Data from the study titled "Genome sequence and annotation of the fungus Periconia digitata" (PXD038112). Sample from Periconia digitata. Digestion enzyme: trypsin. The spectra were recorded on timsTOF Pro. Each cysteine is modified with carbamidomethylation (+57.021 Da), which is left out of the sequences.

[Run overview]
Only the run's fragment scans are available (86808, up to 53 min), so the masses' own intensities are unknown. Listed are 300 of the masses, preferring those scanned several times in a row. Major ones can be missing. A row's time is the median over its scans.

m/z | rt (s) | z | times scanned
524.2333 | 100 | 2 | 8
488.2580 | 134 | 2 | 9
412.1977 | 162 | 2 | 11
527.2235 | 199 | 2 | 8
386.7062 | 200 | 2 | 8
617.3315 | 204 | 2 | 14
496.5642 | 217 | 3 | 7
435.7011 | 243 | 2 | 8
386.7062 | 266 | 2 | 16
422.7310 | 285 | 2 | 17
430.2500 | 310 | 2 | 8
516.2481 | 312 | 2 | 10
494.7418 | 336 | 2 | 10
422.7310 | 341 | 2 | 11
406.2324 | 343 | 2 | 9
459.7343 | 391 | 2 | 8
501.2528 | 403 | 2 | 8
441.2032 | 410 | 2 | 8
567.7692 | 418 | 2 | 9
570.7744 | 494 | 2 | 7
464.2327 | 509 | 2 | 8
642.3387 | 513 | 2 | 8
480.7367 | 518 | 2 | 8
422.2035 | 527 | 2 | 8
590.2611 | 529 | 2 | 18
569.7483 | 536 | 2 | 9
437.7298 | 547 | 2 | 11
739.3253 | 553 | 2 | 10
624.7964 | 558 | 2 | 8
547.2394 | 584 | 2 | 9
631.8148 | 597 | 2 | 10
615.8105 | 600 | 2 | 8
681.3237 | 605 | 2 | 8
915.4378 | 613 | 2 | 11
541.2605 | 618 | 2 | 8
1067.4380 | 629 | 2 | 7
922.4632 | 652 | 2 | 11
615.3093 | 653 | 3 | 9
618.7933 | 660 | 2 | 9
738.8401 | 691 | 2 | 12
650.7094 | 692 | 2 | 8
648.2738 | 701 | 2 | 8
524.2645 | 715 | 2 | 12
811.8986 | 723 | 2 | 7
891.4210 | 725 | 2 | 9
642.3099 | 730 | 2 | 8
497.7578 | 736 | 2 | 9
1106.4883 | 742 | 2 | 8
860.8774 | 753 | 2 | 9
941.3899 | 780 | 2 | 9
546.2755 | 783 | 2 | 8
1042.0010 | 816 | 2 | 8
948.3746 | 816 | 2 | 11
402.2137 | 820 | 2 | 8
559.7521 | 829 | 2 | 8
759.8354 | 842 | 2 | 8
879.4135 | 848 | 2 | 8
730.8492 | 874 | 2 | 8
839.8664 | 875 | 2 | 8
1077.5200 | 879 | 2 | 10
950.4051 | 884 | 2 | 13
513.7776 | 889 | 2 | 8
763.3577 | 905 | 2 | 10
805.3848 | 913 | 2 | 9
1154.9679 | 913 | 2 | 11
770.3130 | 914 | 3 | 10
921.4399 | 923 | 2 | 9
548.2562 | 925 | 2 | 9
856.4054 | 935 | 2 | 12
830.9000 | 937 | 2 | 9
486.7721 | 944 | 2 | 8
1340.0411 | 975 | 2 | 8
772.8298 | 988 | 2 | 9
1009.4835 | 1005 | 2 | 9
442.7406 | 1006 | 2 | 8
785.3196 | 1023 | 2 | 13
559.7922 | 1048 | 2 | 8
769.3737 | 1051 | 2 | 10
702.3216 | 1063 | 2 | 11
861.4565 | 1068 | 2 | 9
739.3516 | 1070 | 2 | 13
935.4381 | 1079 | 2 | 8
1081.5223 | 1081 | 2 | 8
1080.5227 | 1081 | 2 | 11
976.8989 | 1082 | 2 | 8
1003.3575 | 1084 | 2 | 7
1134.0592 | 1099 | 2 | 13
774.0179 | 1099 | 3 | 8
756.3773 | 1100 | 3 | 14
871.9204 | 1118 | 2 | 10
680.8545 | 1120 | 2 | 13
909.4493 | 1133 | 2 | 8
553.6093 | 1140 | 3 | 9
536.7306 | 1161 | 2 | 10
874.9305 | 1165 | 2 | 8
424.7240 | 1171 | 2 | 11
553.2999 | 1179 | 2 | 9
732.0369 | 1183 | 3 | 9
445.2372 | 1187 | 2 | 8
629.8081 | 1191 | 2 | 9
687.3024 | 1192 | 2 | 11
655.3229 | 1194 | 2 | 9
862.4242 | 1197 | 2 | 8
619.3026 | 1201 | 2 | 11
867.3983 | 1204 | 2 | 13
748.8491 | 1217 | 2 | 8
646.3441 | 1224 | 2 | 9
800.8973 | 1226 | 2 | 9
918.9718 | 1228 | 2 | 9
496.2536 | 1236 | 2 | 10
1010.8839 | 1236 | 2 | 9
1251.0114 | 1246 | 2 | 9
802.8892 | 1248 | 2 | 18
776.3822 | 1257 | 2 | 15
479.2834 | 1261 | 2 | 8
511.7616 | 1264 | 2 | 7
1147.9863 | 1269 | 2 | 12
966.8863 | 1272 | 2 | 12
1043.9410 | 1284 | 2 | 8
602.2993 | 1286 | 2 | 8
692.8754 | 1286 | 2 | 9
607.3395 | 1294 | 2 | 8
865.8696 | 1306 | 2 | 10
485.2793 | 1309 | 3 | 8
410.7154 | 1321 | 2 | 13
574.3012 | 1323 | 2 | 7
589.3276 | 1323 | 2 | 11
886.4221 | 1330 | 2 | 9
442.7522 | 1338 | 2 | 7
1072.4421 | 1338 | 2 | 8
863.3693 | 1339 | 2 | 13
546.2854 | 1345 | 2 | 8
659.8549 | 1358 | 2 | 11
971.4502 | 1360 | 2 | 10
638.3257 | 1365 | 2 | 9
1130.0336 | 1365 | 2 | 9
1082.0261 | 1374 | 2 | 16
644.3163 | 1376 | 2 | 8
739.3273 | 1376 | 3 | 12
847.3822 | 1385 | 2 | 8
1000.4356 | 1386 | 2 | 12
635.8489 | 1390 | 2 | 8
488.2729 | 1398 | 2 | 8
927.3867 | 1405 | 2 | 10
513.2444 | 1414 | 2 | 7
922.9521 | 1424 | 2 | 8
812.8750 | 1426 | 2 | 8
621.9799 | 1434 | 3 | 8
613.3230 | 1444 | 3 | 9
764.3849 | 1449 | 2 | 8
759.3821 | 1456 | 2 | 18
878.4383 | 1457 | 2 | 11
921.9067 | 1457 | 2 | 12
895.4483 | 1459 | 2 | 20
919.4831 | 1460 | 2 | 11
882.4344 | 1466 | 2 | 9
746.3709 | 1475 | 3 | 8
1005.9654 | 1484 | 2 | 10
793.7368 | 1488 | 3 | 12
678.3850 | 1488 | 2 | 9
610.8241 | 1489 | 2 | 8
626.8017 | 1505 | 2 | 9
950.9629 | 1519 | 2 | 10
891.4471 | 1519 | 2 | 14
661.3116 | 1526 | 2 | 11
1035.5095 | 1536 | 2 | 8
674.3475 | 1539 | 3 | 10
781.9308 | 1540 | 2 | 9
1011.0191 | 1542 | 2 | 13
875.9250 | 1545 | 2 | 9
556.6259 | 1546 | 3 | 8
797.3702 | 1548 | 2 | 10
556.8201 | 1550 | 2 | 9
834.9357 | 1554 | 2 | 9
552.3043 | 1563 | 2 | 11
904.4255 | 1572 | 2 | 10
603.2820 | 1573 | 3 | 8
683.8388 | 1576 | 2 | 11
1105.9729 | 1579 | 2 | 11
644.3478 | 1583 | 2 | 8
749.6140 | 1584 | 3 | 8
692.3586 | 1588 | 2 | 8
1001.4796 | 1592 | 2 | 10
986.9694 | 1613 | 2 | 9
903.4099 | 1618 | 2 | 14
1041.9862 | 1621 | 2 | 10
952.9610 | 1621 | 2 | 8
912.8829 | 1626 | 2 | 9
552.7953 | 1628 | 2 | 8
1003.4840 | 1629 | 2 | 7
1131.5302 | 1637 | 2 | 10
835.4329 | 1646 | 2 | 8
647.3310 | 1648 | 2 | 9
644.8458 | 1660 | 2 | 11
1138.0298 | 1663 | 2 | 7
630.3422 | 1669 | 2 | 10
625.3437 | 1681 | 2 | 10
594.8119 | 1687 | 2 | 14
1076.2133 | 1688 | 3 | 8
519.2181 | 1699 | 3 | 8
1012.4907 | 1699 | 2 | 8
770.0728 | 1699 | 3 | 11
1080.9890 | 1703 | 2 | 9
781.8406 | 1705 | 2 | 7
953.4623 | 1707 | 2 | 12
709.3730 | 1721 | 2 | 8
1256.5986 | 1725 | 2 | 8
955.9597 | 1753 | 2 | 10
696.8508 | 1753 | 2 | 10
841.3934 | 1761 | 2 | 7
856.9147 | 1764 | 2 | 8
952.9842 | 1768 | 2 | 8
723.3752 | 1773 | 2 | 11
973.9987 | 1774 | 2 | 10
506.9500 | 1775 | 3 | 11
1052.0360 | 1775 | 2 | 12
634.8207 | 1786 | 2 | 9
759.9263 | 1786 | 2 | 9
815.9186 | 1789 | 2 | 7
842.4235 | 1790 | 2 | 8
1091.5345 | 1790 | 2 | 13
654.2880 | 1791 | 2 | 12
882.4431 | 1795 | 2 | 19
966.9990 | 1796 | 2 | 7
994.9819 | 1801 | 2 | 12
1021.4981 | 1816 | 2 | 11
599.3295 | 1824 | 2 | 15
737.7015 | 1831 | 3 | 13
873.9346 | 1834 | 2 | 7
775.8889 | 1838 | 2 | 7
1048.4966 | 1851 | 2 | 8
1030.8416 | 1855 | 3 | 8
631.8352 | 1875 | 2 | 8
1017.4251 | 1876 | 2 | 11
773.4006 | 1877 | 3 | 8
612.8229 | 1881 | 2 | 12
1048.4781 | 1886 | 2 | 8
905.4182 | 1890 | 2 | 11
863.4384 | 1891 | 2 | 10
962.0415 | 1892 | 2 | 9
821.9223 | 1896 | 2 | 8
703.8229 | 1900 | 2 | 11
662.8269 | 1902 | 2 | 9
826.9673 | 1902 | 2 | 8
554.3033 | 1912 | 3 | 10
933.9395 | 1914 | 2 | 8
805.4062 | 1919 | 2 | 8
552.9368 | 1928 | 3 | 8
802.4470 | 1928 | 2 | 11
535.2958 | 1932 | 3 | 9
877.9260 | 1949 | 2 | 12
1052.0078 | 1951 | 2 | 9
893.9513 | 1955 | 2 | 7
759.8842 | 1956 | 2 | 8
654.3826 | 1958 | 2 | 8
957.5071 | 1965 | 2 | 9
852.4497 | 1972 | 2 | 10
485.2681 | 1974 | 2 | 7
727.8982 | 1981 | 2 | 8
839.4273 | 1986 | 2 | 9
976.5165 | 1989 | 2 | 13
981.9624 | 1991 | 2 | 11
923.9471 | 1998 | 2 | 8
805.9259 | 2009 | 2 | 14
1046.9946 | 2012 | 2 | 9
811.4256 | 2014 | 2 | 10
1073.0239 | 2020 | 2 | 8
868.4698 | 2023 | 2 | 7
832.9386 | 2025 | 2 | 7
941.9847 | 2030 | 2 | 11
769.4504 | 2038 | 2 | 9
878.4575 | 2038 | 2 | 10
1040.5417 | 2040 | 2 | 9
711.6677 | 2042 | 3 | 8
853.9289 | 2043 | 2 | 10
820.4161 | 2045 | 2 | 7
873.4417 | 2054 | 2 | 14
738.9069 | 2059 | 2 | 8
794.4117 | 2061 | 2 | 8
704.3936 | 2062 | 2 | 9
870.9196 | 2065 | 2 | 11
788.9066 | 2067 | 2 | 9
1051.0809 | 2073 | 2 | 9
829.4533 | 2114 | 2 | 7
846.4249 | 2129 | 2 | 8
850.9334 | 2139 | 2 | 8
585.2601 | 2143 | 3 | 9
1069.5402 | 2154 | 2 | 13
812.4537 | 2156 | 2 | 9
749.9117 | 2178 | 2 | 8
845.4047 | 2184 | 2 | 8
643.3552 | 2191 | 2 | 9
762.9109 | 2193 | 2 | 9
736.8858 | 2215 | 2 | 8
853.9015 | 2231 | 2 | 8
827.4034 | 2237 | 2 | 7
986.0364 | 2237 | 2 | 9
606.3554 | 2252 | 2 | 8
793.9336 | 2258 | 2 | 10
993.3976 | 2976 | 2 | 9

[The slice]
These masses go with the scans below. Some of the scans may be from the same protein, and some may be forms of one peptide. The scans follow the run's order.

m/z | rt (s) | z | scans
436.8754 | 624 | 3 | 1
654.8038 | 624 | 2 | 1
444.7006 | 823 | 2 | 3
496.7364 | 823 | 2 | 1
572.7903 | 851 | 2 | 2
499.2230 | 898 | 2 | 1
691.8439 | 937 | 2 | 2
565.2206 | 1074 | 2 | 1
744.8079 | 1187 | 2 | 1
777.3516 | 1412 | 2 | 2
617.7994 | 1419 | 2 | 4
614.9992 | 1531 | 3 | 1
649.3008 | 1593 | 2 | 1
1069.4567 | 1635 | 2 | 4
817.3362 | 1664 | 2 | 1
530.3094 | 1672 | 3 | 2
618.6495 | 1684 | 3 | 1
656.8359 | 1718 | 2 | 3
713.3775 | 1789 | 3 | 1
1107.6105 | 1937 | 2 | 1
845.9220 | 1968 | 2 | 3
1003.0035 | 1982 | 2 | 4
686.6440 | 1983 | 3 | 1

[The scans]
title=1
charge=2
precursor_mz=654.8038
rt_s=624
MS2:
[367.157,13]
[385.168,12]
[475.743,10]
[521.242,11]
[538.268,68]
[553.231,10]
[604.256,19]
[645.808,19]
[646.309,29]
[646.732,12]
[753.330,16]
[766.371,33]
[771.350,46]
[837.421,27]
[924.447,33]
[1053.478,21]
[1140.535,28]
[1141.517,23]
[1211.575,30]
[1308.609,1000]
Fragment matches:
b4-H2O	367.157
b4	385.168
y4-NH3	521.242
y4	538.268
parent-H2O++	645.808
parent-NH3++	646.309
b8-H2O	753.330
y6	766.371
b8	771.350
y7	837.421
y8	924.447
y9	1053.478
y10	1140.535
y11	1211.575
parent	1308.609
Best match: PASESALDPEHR, near certain, 99%

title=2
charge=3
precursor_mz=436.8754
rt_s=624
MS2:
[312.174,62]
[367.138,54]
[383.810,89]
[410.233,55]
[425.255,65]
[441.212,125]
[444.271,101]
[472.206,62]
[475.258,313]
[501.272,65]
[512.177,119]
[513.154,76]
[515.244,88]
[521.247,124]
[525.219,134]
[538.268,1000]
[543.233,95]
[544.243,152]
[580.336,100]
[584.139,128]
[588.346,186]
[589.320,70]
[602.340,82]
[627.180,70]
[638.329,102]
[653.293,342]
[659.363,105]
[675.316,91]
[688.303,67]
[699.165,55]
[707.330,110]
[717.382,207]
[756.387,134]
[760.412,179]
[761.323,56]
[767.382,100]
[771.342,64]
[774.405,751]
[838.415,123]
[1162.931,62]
Fragment matches:
y2	312.174
y3	441.212
y4-NH3	521.247
b6-H2O	525.219
y4	538.268
b6	543.233
y5	653.293
b8	771.342
Best match: PASESALDPEHR, near certain, 99%

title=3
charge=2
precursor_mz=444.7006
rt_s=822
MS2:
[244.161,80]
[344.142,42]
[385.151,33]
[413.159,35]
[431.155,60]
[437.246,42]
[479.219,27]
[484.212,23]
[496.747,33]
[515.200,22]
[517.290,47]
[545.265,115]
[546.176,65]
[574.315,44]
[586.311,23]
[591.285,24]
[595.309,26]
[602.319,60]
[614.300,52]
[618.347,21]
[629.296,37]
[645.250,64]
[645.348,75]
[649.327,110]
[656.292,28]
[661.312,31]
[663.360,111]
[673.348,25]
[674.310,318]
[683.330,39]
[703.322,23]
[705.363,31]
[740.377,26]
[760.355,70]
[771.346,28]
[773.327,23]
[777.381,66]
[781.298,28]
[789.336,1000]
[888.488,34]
Fragment matches:
y2	244.161
b3	344.142
int DEW	431.155
y4	545.265
int DEWD	546.176
b5	645.250
y5-H2O	656.292
y5	674.310
y6	789.336
Best match: VDEWDPK, very likely, 95%

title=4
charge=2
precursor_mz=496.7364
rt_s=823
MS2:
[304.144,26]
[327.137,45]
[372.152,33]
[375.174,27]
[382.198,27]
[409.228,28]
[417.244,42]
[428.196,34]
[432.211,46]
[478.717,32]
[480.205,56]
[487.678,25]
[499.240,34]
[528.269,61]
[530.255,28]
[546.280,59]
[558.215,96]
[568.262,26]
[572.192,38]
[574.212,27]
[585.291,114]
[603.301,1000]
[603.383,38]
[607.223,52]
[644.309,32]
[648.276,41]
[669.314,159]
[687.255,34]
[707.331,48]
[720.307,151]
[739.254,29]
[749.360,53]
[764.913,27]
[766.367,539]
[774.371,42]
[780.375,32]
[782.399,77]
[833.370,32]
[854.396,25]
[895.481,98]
Fragment matches:
b3-H2O	372.152
y6-NH3++	375.174
y3	417.244
y7++	432.211
y4-H2O	528.269
y4	546.280
b5-H2O	558.215
y5-H2O	585.291
y5	603.301
y6	766.367
Best match: EPYGELER, near certain, 99%

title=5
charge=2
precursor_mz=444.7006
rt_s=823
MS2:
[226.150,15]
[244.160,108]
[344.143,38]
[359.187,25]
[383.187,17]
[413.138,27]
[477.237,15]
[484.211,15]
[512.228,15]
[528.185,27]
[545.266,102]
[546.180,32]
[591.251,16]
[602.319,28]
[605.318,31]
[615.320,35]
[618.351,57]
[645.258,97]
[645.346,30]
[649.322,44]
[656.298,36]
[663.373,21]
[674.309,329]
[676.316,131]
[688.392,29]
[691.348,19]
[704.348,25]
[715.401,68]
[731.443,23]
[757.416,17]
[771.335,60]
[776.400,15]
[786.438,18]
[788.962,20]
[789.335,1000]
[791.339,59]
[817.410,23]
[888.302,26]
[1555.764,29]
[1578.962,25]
The same precursor as scan 3 and at about the same time. The peaks in common include scan 3's b3, y2, y4, y5 and y6.
Fragment matches:
y2	244.160
b3	344.143
y3	359.187
y4	545.266
int DEWD	546.180
y5-H2O	656.298
y5	674.309
y6-H2O	771.335
y6	789.335
Best match: VDEWDPK, near certain, 99%

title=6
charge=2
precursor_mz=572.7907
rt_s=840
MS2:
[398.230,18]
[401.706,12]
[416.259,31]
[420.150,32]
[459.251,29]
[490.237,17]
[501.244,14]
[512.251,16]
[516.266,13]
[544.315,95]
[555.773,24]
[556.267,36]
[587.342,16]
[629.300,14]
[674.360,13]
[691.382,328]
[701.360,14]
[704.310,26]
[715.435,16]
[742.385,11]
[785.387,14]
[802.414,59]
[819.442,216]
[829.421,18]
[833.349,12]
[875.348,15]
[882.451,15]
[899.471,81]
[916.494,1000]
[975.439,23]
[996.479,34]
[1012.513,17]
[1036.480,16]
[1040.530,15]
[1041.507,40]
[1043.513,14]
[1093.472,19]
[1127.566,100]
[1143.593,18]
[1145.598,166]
Fragment matches:
y3	416.259
int PQFQ	501.244
y4	544.315
int PQFQQ	629.300
y5-NH3	674.360
y5	691.382
int PQFQQL	742.385
y6-NH3	802.414
y6	819.442
y7-NH3	899.471
y7	916.494
Best match: NNPQFQQLR, near certain, 99%

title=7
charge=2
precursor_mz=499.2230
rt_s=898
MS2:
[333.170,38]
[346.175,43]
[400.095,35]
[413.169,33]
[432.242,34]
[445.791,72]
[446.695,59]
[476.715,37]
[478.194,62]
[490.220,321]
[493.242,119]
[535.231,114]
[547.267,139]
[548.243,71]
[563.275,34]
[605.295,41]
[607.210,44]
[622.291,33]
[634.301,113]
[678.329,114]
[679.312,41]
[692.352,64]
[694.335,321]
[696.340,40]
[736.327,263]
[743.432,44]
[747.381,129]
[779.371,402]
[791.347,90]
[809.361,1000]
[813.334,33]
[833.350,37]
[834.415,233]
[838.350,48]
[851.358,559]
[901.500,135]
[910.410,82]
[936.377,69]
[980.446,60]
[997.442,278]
Fragment matches: no ion series assigned
Best match: unknown

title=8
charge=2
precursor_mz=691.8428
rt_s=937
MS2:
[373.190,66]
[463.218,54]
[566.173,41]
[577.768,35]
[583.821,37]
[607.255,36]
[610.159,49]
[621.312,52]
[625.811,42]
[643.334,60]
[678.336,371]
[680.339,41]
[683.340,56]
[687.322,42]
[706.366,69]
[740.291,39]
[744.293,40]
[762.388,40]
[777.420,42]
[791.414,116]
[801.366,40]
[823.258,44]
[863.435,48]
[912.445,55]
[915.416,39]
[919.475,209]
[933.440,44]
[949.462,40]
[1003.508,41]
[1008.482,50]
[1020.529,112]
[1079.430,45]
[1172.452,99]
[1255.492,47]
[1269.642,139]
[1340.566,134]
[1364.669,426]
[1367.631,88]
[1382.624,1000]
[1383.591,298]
Fragment matches:
y6	621.312
y12-H2O++	625.811
y7	678.336
parent-NH3++	683.340
b8	762.388
y8	791.414
y9	919.475
y10-NH3	1003.508
y10	1020.529
Best match: GGTFTQLGASNTTK, very likely, 90%

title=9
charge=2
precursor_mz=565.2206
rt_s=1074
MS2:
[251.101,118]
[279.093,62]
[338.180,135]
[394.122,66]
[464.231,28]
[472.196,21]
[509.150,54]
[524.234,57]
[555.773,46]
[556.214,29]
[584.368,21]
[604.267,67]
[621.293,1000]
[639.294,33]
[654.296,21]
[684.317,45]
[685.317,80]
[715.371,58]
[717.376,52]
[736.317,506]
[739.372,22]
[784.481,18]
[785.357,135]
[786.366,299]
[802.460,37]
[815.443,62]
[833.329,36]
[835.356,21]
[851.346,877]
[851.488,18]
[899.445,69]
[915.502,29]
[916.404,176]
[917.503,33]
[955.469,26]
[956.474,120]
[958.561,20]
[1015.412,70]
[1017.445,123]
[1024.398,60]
Fragment matches:
a2	251.101
b2	279.093
y2	338.180
b3	394.122
b4	509.150
parent-H2O++	556.214
y5-NH3	604.267
y5	621.293
y6	736.317
y7-H2O	833.329
y7	851.346
Best match: DYDDPADYR, near certain, 99%

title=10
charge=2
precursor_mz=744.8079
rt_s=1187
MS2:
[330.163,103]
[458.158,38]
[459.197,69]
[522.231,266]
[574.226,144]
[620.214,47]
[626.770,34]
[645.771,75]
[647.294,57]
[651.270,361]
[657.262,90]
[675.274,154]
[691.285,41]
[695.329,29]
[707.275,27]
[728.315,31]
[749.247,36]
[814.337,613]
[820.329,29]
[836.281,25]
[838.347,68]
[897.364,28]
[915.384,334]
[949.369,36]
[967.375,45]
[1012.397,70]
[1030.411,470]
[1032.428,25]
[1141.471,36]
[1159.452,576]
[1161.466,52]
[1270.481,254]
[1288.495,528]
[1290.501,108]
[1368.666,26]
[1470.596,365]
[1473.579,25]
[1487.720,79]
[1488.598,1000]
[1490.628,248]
Fragment matches:
b3	330.163
y4	522.231
b5	574.226
y5	651.270
b6-H2O	657.262
b6	675.274
y6	814.337
b7-H2O	820.329
b7	838.347
y7-H2O	897.364
y7	915.384
b8-H2O	949.369
b8	967.375
y8-H2O	1012.397
y8	1030.411
y9	1159.452
y10-H2O	1270.481
y10	1288.495
Best match: SLEEDTYESEMR, near certain, 99%

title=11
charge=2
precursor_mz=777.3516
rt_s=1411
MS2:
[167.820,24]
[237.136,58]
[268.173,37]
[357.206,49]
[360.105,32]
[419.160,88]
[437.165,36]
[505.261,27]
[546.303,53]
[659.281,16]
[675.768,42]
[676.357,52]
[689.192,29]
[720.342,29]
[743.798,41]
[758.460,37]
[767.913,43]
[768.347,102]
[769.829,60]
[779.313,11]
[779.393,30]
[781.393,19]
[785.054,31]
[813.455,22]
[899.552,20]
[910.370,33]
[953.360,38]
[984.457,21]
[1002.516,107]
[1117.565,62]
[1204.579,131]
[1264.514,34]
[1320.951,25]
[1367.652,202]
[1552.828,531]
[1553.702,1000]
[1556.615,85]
Fragment matches:
int DDE	360.105
b4-H2O	419.160
b4	437.165
y4	546.303
y6	758.460
parent-H2O++	768.347
y8	1002.516
y9	1117.565
y10	1204.579
y11	1367.652
parent	1553.702
Best match: DAYSDDELVYVHK, near certain, 99%

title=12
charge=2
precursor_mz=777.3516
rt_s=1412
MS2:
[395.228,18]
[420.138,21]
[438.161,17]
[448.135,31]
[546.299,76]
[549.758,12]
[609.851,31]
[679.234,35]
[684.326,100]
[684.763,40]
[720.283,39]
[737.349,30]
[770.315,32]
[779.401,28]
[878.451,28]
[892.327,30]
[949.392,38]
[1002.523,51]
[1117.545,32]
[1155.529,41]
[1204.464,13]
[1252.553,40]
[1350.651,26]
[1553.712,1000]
The same precursor as scan 11 and at about the same time. The peaks in common include that scan's y4, y8 and y9.
Fragment matches:
y4	546.299
y11++	684.326
y8	1002.523
y9	1117.545
b11-H2O	1252.553
parent	1553.712
Best match: DAYSDDELVYVHK, very likely, 90%

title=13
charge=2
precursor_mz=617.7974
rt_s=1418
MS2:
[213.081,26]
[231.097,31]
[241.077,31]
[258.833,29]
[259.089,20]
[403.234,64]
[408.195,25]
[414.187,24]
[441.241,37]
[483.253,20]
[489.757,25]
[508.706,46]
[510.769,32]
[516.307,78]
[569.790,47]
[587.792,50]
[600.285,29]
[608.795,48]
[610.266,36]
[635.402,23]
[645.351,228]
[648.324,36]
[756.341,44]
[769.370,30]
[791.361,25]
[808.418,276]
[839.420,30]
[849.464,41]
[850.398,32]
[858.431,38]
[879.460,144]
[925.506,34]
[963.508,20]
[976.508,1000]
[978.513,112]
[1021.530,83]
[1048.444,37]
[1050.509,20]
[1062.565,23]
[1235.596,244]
Fragment matches:
a2	231.097
b2	259.089
y3	403.234
y4	516.307
parent-H2O++	608.795
y5	645.351
y6	808.418
y7	879.460
y8	976.508
Best match: EEPAYELVER, near certain, 99%

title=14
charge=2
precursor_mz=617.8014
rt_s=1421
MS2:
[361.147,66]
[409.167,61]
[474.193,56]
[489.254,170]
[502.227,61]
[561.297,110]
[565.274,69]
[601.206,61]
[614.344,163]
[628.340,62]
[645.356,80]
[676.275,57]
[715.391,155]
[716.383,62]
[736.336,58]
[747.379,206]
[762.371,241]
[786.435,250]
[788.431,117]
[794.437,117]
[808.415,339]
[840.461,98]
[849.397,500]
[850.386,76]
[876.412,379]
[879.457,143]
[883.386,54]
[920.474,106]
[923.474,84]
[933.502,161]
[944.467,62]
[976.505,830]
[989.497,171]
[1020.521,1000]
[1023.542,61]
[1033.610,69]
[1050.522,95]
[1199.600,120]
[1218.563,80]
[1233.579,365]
The same precursor as scan 13 and at about the same time. The peaks in common include scan 13's y5, y6, y7 and y8.
Fragment matches:
b4-H2O	409.167
y5-NH3	628.340
y5	645.356
y6	808.415
y7	879.457
y8	976.505
Best match: EEPAYELVER, very likely, 90%

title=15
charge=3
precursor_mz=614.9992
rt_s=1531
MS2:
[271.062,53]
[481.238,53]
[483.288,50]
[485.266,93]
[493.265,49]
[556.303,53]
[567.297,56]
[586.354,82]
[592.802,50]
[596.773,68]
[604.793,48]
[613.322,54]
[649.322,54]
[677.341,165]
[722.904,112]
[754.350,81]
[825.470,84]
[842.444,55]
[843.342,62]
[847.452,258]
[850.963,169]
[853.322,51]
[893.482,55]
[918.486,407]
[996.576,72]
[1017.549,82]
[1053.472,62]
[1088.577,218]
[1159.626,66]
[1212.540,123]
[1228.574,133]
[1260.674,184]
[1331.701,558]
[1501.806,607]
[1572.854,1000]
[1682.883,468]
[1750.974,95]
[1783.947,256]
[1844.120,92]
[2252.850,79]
Fragment matches:
y5	677.341
y14++	722.904
y17-NH3++	842.444
y7	847.452
y17++	850.963
y8	918.486
y9	1017.549
y10	1088.577
y11	1159.626
y12	1260.674
y13	1331.701
y15	1501.806
y16	1572.854
y17-H2O	1682.883
Best match: AAQAGLATAAVAGIVEHHR, near certain, 99%

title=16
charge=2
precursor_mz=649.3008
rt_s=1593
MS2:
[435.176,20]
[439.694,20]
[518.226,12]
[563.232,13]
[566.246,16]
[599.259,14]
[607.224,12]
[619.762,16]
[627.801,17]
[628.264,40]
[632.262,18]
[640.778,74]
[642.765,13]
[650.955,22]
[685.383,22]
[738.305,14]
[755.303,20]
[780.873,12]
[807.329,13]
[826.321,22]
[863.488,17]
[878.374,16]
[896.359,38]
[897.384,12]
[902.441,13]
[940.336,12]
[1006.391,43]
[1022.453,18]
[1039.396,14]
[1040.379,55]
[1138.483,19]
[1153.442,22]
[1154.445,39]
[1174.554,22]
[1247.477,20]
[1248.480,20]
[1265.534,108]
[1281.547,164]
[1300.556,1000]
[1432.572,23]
Fragment matches: no ion series assigned
Best match: not identified

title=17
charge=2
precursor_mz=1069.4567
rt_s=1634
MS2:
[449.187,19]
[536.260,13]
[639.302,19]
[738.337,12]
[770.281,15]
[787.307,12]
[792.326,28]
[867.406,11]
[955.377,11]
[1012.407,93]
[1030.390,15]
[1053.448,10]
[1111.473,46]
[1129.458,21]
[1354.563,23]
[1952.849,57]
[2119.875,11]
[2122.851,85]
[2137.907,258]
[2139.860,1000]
Fragment matches:
b6	639.302
y6	738.337
b8	867.406
y17	1952.849
Best match: ANPQEVLDGESMEDSPEYK, toss-up, 60%

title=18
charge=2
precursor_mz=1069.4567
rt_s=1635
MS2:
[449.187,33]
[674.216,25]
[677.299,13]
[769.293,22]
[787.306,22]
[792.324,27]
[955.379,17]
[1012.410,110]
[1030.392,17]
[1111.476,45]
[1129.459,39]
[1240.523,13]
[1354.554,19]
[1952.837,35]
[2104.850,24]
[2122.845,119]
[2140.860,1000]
Fragment matches:
y17	1952.837
Best match: ANPQEVLDGESMEDSPEYK, toss-up, 60%

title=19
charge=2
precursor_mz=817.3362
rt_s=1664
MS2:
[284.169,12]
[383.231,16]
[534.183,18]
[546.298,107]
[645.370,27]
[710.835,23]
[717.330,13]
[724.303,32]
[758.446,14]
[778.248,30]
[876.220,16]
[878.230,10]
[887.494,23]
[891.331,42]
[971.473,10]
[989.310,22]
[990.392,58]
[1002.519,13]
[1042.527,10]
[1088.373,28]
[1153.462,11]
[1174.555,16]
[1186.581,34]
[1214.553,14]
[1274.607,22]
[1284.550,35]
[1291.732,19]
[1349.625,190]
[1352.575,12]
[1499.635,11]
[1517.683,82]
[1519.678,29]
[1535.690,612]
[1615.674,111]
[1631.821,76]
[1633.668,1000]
Compared with scan 11, this peptide measures about 79.97 Da heavier. Recurring here: that scan's y4, y6 and y8. Moved by the same mass: scan 11's y10 to 1284.550.
Fragment matches:
y2	284.169
y3	383.231
b5-H3PO4	534.183
y4	546.298
y5	645.370
y12-H3PO4++	710.835
y11++	724.303
y6	758.446
b7-H3PO4	778.248
b7	876.220
y7	887.494
b8-H3PO4	891.331
b8	989.310
b9-H3PO4	990.392
y8	1002.519
b9	1088.373
b10-H3PO4	1153.462
y10-H3PO4	1186.581
y10	1284.550
y11-H3PO4	1349.625
parent	1633.668
Best match: DAYS(ph)DDELVYVHK, near certain, 98%

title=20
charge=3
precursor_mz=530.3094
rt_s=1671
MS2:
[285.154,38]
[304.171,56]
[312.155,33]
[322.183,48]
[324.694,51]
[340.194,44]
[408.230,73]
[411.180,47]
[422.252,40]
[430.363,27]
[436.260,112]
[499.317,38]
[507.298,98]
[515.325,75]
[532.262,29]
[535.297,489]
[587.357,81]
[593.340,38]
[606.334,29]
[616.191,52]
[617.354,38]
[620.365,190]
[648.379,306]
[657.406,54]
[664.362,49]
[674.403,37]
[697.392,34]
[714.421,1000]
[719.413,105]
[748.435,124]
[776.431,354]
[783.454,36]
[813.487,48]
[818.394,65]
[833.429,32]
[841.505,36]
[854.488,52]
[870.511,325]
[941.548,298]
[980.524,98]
Fragment matches:
int AGGV	285.154
b3-H2O	304.171
b3	322.183
b7++	324.694
a6	507.298
y4	515.325
b6	535.297
b7	648.379
y6	657.406
y7-NH3	697.392
y7	714.421
b8	719.413
b9	776.431
y8	813.487
y9	870.511
y10	941.548
Best match: HIAGGVIAGVGAAQVLR, near certain, 99%

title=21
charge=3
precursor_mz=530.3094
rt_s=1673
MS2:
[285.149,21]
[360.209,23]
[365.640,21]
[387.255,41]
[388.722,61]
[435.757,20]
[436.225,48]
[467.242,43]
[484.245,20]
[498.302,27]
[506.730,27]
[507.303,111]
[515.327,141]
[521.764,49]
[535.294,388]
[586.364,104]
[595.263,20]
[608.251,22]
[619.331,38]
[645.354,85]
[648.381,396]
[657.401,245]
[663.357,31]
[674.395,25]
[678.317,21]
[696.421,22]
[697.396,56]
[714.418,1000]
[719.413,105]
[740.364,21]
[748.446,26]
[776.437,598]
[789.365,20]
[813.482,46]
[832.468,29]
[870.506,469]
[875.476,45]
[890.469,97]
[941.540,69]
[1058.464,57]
Same precursor as scan 20 and at about the same time. Shared peaks include that scan's b8, b9, y4, y6, y7, y8, y9 and y10.
Fragment matches:
b8++	360.209
b9++	388.722
y9++	435.757
b5	436.225
y4-NH3	498.302
y4	515.327
b6	535.294
y5	586.364
b7	648.381
y6	657.401
y7-NH3	697.396
y7	714.418
b8	719.413
b9	776.437
y8	813.482
y9	870.506
y10	941.540
Best match: HIAGGVIAGVGAAQVLR, near certain, 99%

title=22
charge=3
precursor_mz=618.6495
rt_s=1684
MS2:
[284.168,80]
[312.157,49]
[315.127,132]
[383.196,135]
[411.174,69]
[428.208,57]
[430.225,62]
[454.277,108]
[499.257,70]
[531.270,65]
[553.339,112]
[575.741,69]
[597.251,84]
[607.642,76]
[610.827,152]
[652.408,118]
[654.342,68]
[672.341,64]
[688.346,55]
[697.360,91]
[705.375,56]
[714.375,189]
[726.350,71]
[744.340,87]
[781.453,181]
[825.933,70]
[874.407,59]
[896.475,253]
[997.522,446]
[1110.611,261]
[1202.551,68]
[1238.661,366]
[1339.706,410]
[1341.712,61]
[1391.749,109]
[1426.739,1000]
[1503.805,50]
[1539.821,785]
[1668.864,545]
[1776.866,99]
Fragment matches:
y2	284.168
b3	315.127
b4	428.208
int LSTQ	430.225
y4	454.277
y5	553.339
y11-H2O++	610.827
y6	652.408
b7	744.340
y7	781.453
y15-H2O++	825.933
y8	896.475
y9	997.522
y10	1110.611
b11	1202.551
y11	1238.661
y12	1339.706
y13	1426.739
y14	1539.821
y15	1668.864
Best match: ANELSTQITDEVVAVHK, near certain, 99%

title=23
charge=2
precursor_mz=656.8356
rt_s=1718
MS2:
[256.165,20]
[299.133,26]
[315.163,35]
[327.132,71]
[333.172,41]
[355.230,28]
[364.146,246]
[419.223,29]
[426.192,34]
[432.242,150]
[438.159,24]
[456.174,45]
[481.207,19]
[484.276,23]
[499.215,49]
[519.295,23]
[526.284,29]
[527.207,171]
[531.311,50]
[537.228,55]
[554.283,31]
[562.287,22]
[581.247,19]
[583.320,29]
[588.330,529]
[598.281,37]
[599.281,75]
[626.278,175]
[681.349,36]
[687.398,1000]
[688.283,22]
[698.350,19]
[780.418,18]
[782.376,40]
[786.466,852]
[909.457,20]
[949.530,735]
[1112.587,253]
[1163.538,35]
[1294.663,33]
Fragment matches:
int VVG	256.165
y3-H2O	315.163
int YY	327.132
y3	333.172
int VVGV	355.230
b3	364.146
int YVVG	419.223
y4	432.242
int EYY-H2O	438.159
int EYY	456.174
a4	499.215
b4	527.207
y5	531.311
y6	588.330
a5	598.281
b5	626.278
y7	687.398
b7	782.376
y8	786.466
y9	949.530
y10	1112.587
Best match: AEYYVVGVVEGK, near certain, 99%

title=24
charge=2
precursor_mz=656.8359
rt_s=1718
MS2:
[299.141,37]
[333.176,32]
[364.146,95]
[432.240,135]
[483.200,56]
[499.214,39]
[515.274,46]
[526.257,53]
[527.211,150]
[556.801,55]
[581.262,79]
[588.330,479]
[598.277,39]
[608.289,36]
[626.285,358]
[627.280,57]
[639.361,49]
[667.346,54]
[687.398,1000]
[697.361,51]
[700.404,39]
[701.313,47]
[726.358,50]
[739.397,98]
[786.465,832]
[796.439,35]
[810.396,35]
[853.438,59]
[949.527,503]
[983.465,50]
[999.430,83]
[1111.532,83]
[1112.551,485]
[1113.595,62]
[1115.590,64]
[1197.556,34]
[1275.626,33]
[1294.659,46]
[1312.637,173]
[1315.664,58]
Same precursor as scan 23 and at about the same time. Shared peaks include scan 23's b4, b5, y3, y4, y6, y7, y8 and y9.
Fragment matches:
y3	333.176
b3	364.146
y4	432.240
a4	499.214
b4	527.211
y10++	556.801
y6	588.330
b5	626.285
y7	687.398
y8	786.465
y9	949.527
Best match: AEYYVVGVVEGK, near certain, 99%

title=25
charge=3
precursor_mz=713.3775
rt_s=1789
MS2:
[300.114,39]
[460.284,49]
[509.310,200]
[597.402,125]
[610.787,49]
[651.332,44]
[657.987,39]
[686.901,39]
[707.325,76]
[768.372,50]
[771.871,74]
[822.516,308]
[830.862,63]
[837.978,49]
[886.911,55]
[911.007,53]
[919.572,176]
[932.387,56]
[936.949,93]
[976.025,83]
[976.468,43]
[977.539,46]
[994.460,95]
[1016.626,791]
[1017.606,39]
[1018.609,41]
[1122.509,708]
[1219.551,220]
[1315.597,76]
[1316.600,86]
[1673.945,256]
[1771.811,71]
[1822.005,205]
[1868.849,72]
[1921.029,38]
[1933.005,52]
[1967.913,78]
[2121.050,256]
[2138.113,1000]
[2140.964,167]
Fragment matches:
b3-H2O	300.114
y8++	460.284
y5	597.402
b6	768.372
y7	822.516
y15++	911.007
y8	919.572
b8-H2O	976.468
b8	994.460
y9	1016.626
b9	1122.509
b10	1219.551
y14	1673.945
y16-NH3	1933.005
Best match: STEFFRPEQPPPQPIVIR, very likely, 90%

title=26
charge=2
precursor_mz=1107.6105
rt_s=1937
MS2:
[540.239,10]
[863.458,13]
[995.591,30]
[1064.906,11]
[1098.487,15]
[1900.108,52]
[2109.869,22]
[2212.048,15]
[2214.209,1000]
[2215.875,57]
Fragment matches:
b5	540.239
b8	863.458
y9	995.591
y17	1900.108
Best match: NEAPQPIIVQEPAAQQIIVR, toss-up, 60%

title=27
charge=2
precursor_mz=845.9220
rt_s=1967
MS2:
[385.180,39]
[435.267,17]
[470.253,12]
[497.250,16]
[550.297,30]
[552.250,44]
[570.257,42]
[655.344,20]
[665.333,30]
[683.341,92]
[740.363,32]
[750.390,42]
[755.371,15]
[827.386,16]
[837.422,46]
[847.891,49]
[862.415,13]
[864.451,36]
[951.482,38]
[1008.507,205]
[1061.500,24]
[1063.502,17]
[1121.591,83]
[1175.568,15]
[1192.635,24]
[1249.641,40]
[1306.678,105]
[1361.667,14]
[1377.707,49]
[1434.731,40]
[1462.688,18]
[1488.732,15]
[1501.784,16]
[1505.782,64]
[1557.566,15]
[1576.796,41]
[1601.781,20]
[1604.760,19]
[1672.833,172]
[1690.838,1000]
Fragment matches:
b6	385.180
y3	435.267
y4	550.297
b9-H2O	552.250
b9	570.257
a10	655.344
b10-H2O	665.333
b10	683.341
b11	740.363
b12	827.386
parent-NH3++	837.422
y7	864.451
y8	951.482
y9	1008.507
y10	1121.591
y11	1192.635
y12	1249.641
y13	1306.678
y14	1377.707
y15	1434.731
y16-NH3	1488.732
y16	1505.782
y17	1576.796
parent	1690.838
Best match: GGAAGAGGALGSNSLDFLR, near certain, 99%

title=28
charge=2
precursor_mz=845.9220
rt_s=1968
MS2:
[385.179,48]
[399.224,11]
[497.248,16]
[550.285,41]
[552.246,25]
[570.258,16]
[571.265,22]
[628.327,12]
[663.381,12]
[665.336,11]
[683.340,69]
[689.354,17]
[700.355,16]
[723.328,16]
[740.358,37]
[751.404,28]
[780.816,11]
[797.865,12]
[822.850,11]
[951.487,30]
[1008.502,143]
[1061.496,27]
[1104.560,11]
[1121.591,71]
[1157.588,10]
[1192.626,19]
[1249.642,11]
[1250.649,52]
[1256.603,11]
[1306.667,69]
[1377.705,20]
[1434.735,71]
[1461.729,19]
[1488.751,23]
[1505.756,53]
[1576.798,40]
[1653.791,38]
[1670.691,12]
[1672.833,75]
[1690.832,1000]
Same precursor as scan 27 and at about the same time. The peaks in common include that scan's y10, y11, y12, y13, y14, y15, y16 and y17.
Fragment matches:
b6	385.179
y4	550.285
b9-H2O	552.246
b9	570.258
y5	663.381
b10-H2O	665.336
b10	683.340
y14++	689.354
b11	740.358
y8	951.487
y9	1008.502
y10-NH3	1104.560
y10	1121.591
y11	1192.626
y12	1249.642
y13	1306.667
y14	1377.705
y15	1434.735
y16-NH3	1488.751
y16	1505.756
y17	1576.798
parent	1690.832
Best match: GGAAGAGGALGSNSLDFLR, near certain, 99%

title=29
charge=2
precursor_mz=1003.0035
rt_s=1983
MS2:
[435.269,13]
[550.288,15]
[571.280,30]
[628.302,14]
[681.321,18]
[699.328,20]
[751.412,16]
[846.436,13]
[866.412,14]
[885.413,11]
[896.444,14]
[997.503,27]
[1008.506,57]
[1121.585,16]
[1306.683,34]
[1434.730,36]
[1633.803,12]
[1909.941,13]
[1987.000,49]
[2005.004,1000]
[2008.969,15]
Against scan 27, the neutral mass is about 314.16 Da heavier. The peaks in common include scan 27's y3, y4, y9, y10, y13 and y15. Shifted by that mass: that scan's b6 to 699.328 (b10 here), b10 to 997.503 (b14 here).
Fragment matches:
y3	435.269
y4	550.288
b8	571.280
b9	628.302
b10-H2O	681.321
b10	699.328
y7-H2O	846.436
b13-H2O	866.412
y20++	896.444
b14	997.503
y9	1008.506
y10	1121.585
y13	1306.683
y15	1434.730
y18	1633.803
parent	2005.004
Best match: AAATGGAAGAGGALGSNSLDFLR, very likely, 90%

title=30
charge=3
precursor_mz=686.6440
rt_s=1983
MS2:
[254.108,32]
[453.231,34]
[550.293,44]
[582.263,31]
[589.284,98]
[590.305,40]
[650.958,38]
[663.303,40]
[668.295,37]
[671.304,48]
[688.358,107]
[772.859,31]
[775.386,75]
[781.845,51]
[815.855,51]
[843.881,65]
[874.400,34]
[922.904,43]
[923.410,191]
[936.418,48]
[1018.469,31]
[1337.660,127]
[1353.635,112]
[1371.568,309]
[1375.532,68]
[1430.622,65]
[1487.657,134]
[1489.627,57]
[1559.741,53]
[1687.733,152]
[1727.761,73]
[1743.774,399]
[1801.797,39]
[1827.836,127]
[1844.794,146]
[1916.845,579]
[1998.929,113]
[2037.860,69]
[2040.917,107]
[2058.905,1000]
Fragment matches:
b16++	874.400
Best match: QESVTKNKGPSVDDDFEY, long shot, 25%; or AAATGGAAGAGGALGSNSLDFLR plus an iron(III) ion in place of three protons (+52.911 Da), site not determined, long shot, 10%
More than one peptide fits the precursor and some of the fragments.

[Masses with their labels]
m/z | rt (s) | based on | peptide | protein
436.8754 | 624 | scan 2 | PASESALDPEHR | DUF3824 domain-containing protein (A0A9W4UGU3)
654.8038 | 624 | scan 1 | PASESALDPEHR | DUF3824 domain-containing protein (A0A9W4UGU3)
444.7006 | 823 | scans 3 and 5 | VDEWDPK | Uncharacterized protein (A0A9W4UPR6)
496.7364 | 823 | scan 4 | EPYGELER | DUF3824 domain-containing protein (A0A9W4UGU3)
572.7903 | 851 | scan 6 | NNPQFQQLR | UV excision repair protein RAD23 (A0A9W4U8V3)
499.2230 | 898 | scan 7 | unknown | -
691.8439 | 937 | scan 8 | GGTFTQLGASNTTK | Nop domain-containing protein (A0A9W4U3F0)
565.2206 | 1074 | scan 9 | DYDDPADYR | DUF3824 domain-containing protein (A0A9W4UGU3)
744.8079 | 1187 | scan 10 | SLEEDTYESEMR | DUF3824 domain-containing protein (A0A9W4UGU3)
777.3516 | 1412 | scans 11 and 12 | DAYSDDELVYVHK | DUF3824 domain-containing protein (A0A9W4UGU3)
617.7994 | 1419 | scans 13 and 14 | EEPAYELVER | DUF3824 domain-containing protein (A0A9W4UGU3)
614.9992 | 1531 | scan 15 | AAQAGLATAAVAGIVEHHR | DUF3824 domain-containing protein (A0A9W4UGU3)
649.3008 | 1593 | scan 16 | unknown | -
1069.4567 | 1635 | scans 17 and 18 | ANPQEVLDGESMEDSPEYK (uncertain) | Nop domain-containing protein (A0A9W4U3F0), if the peptide is right
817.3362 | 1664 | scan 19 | DAYS(ph)DDELVYVHK | DUF3824 domain-containing protein (A0A9W4UGU3)
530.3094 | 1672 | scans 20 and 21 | HIAGGVIAGVGAAQVLR | DUF3824 domain-containing protein (A0A9W4UGU3)
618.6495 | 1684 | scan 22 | ANELSTQITDEVVAVHK | Nop domain-containing protein (A0A9W4U3F0)
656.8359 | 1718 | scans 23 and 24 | AEYYVVGVVEGK | Uncharacterized protein (A0A9W4UPR6)
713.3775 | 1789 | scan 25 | STEFFRPEQPPPQPIVIR | DUF3824 domain-containing protein (A0A9W4UGU3)
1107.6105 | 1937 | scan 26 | NEAPQPIIVQEPAAQQIIVR (uncertain) | DUF3824 domain-containing protein (A0A9W4UGU3), if the peptide is right
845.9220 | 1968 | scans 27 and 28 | GGAAGAGGALGSNSLDFLR | UV excision repair protein RAD23 (A0A9W4U8V3)
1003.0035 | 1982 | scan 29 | AAATGGAAGAGGALGSNSLDFLR | UV excision repair protein RAD23 (A0A9W4U8V3)
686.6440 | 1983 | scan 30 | QESVTKNKGPSVDDDFEY (only a guess) | -

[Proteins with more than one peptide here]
- Scans 1, 2, 4, 9, 10, 11, 12, 13, 14, 15, 19, 20, 21 and 25: 9 peptides of DUF3824 domain-containing protein (PDIGIT_LOCUS8536, A0A9W4UGU3). These scans cover residues 37-48, 134-141, 145-162, 184-193, 232-244, 260-276, 407-418, 422-440 and 537-545 of its 902 residues. Scan 26 may belong here too.
- Scans 3, 5, 23 and 24: 2 peptides of Uncharacterized protein (PDIGIT_LOCUS12771, A0A9W4UPR6). These scans cover residues 242-248 and 280-291 of its 302 residues.
- Scans 6, 27, 28 and 29: 3 peptides of UV excision repair protein RAD23 (PDIGIT_LOCUS3976, A0A9W4U8V3). These scans cover residues 243-274 of its 382 residues.
- Scans 8 and 22: 2 peptides of Nop domain-containing protein (PDIGIT_LOCUS1085, A0A9W4U3F0). These scans cover residues 121-137 and 541-554 of its 573 residues. Scans 17 and 18 may belong here too.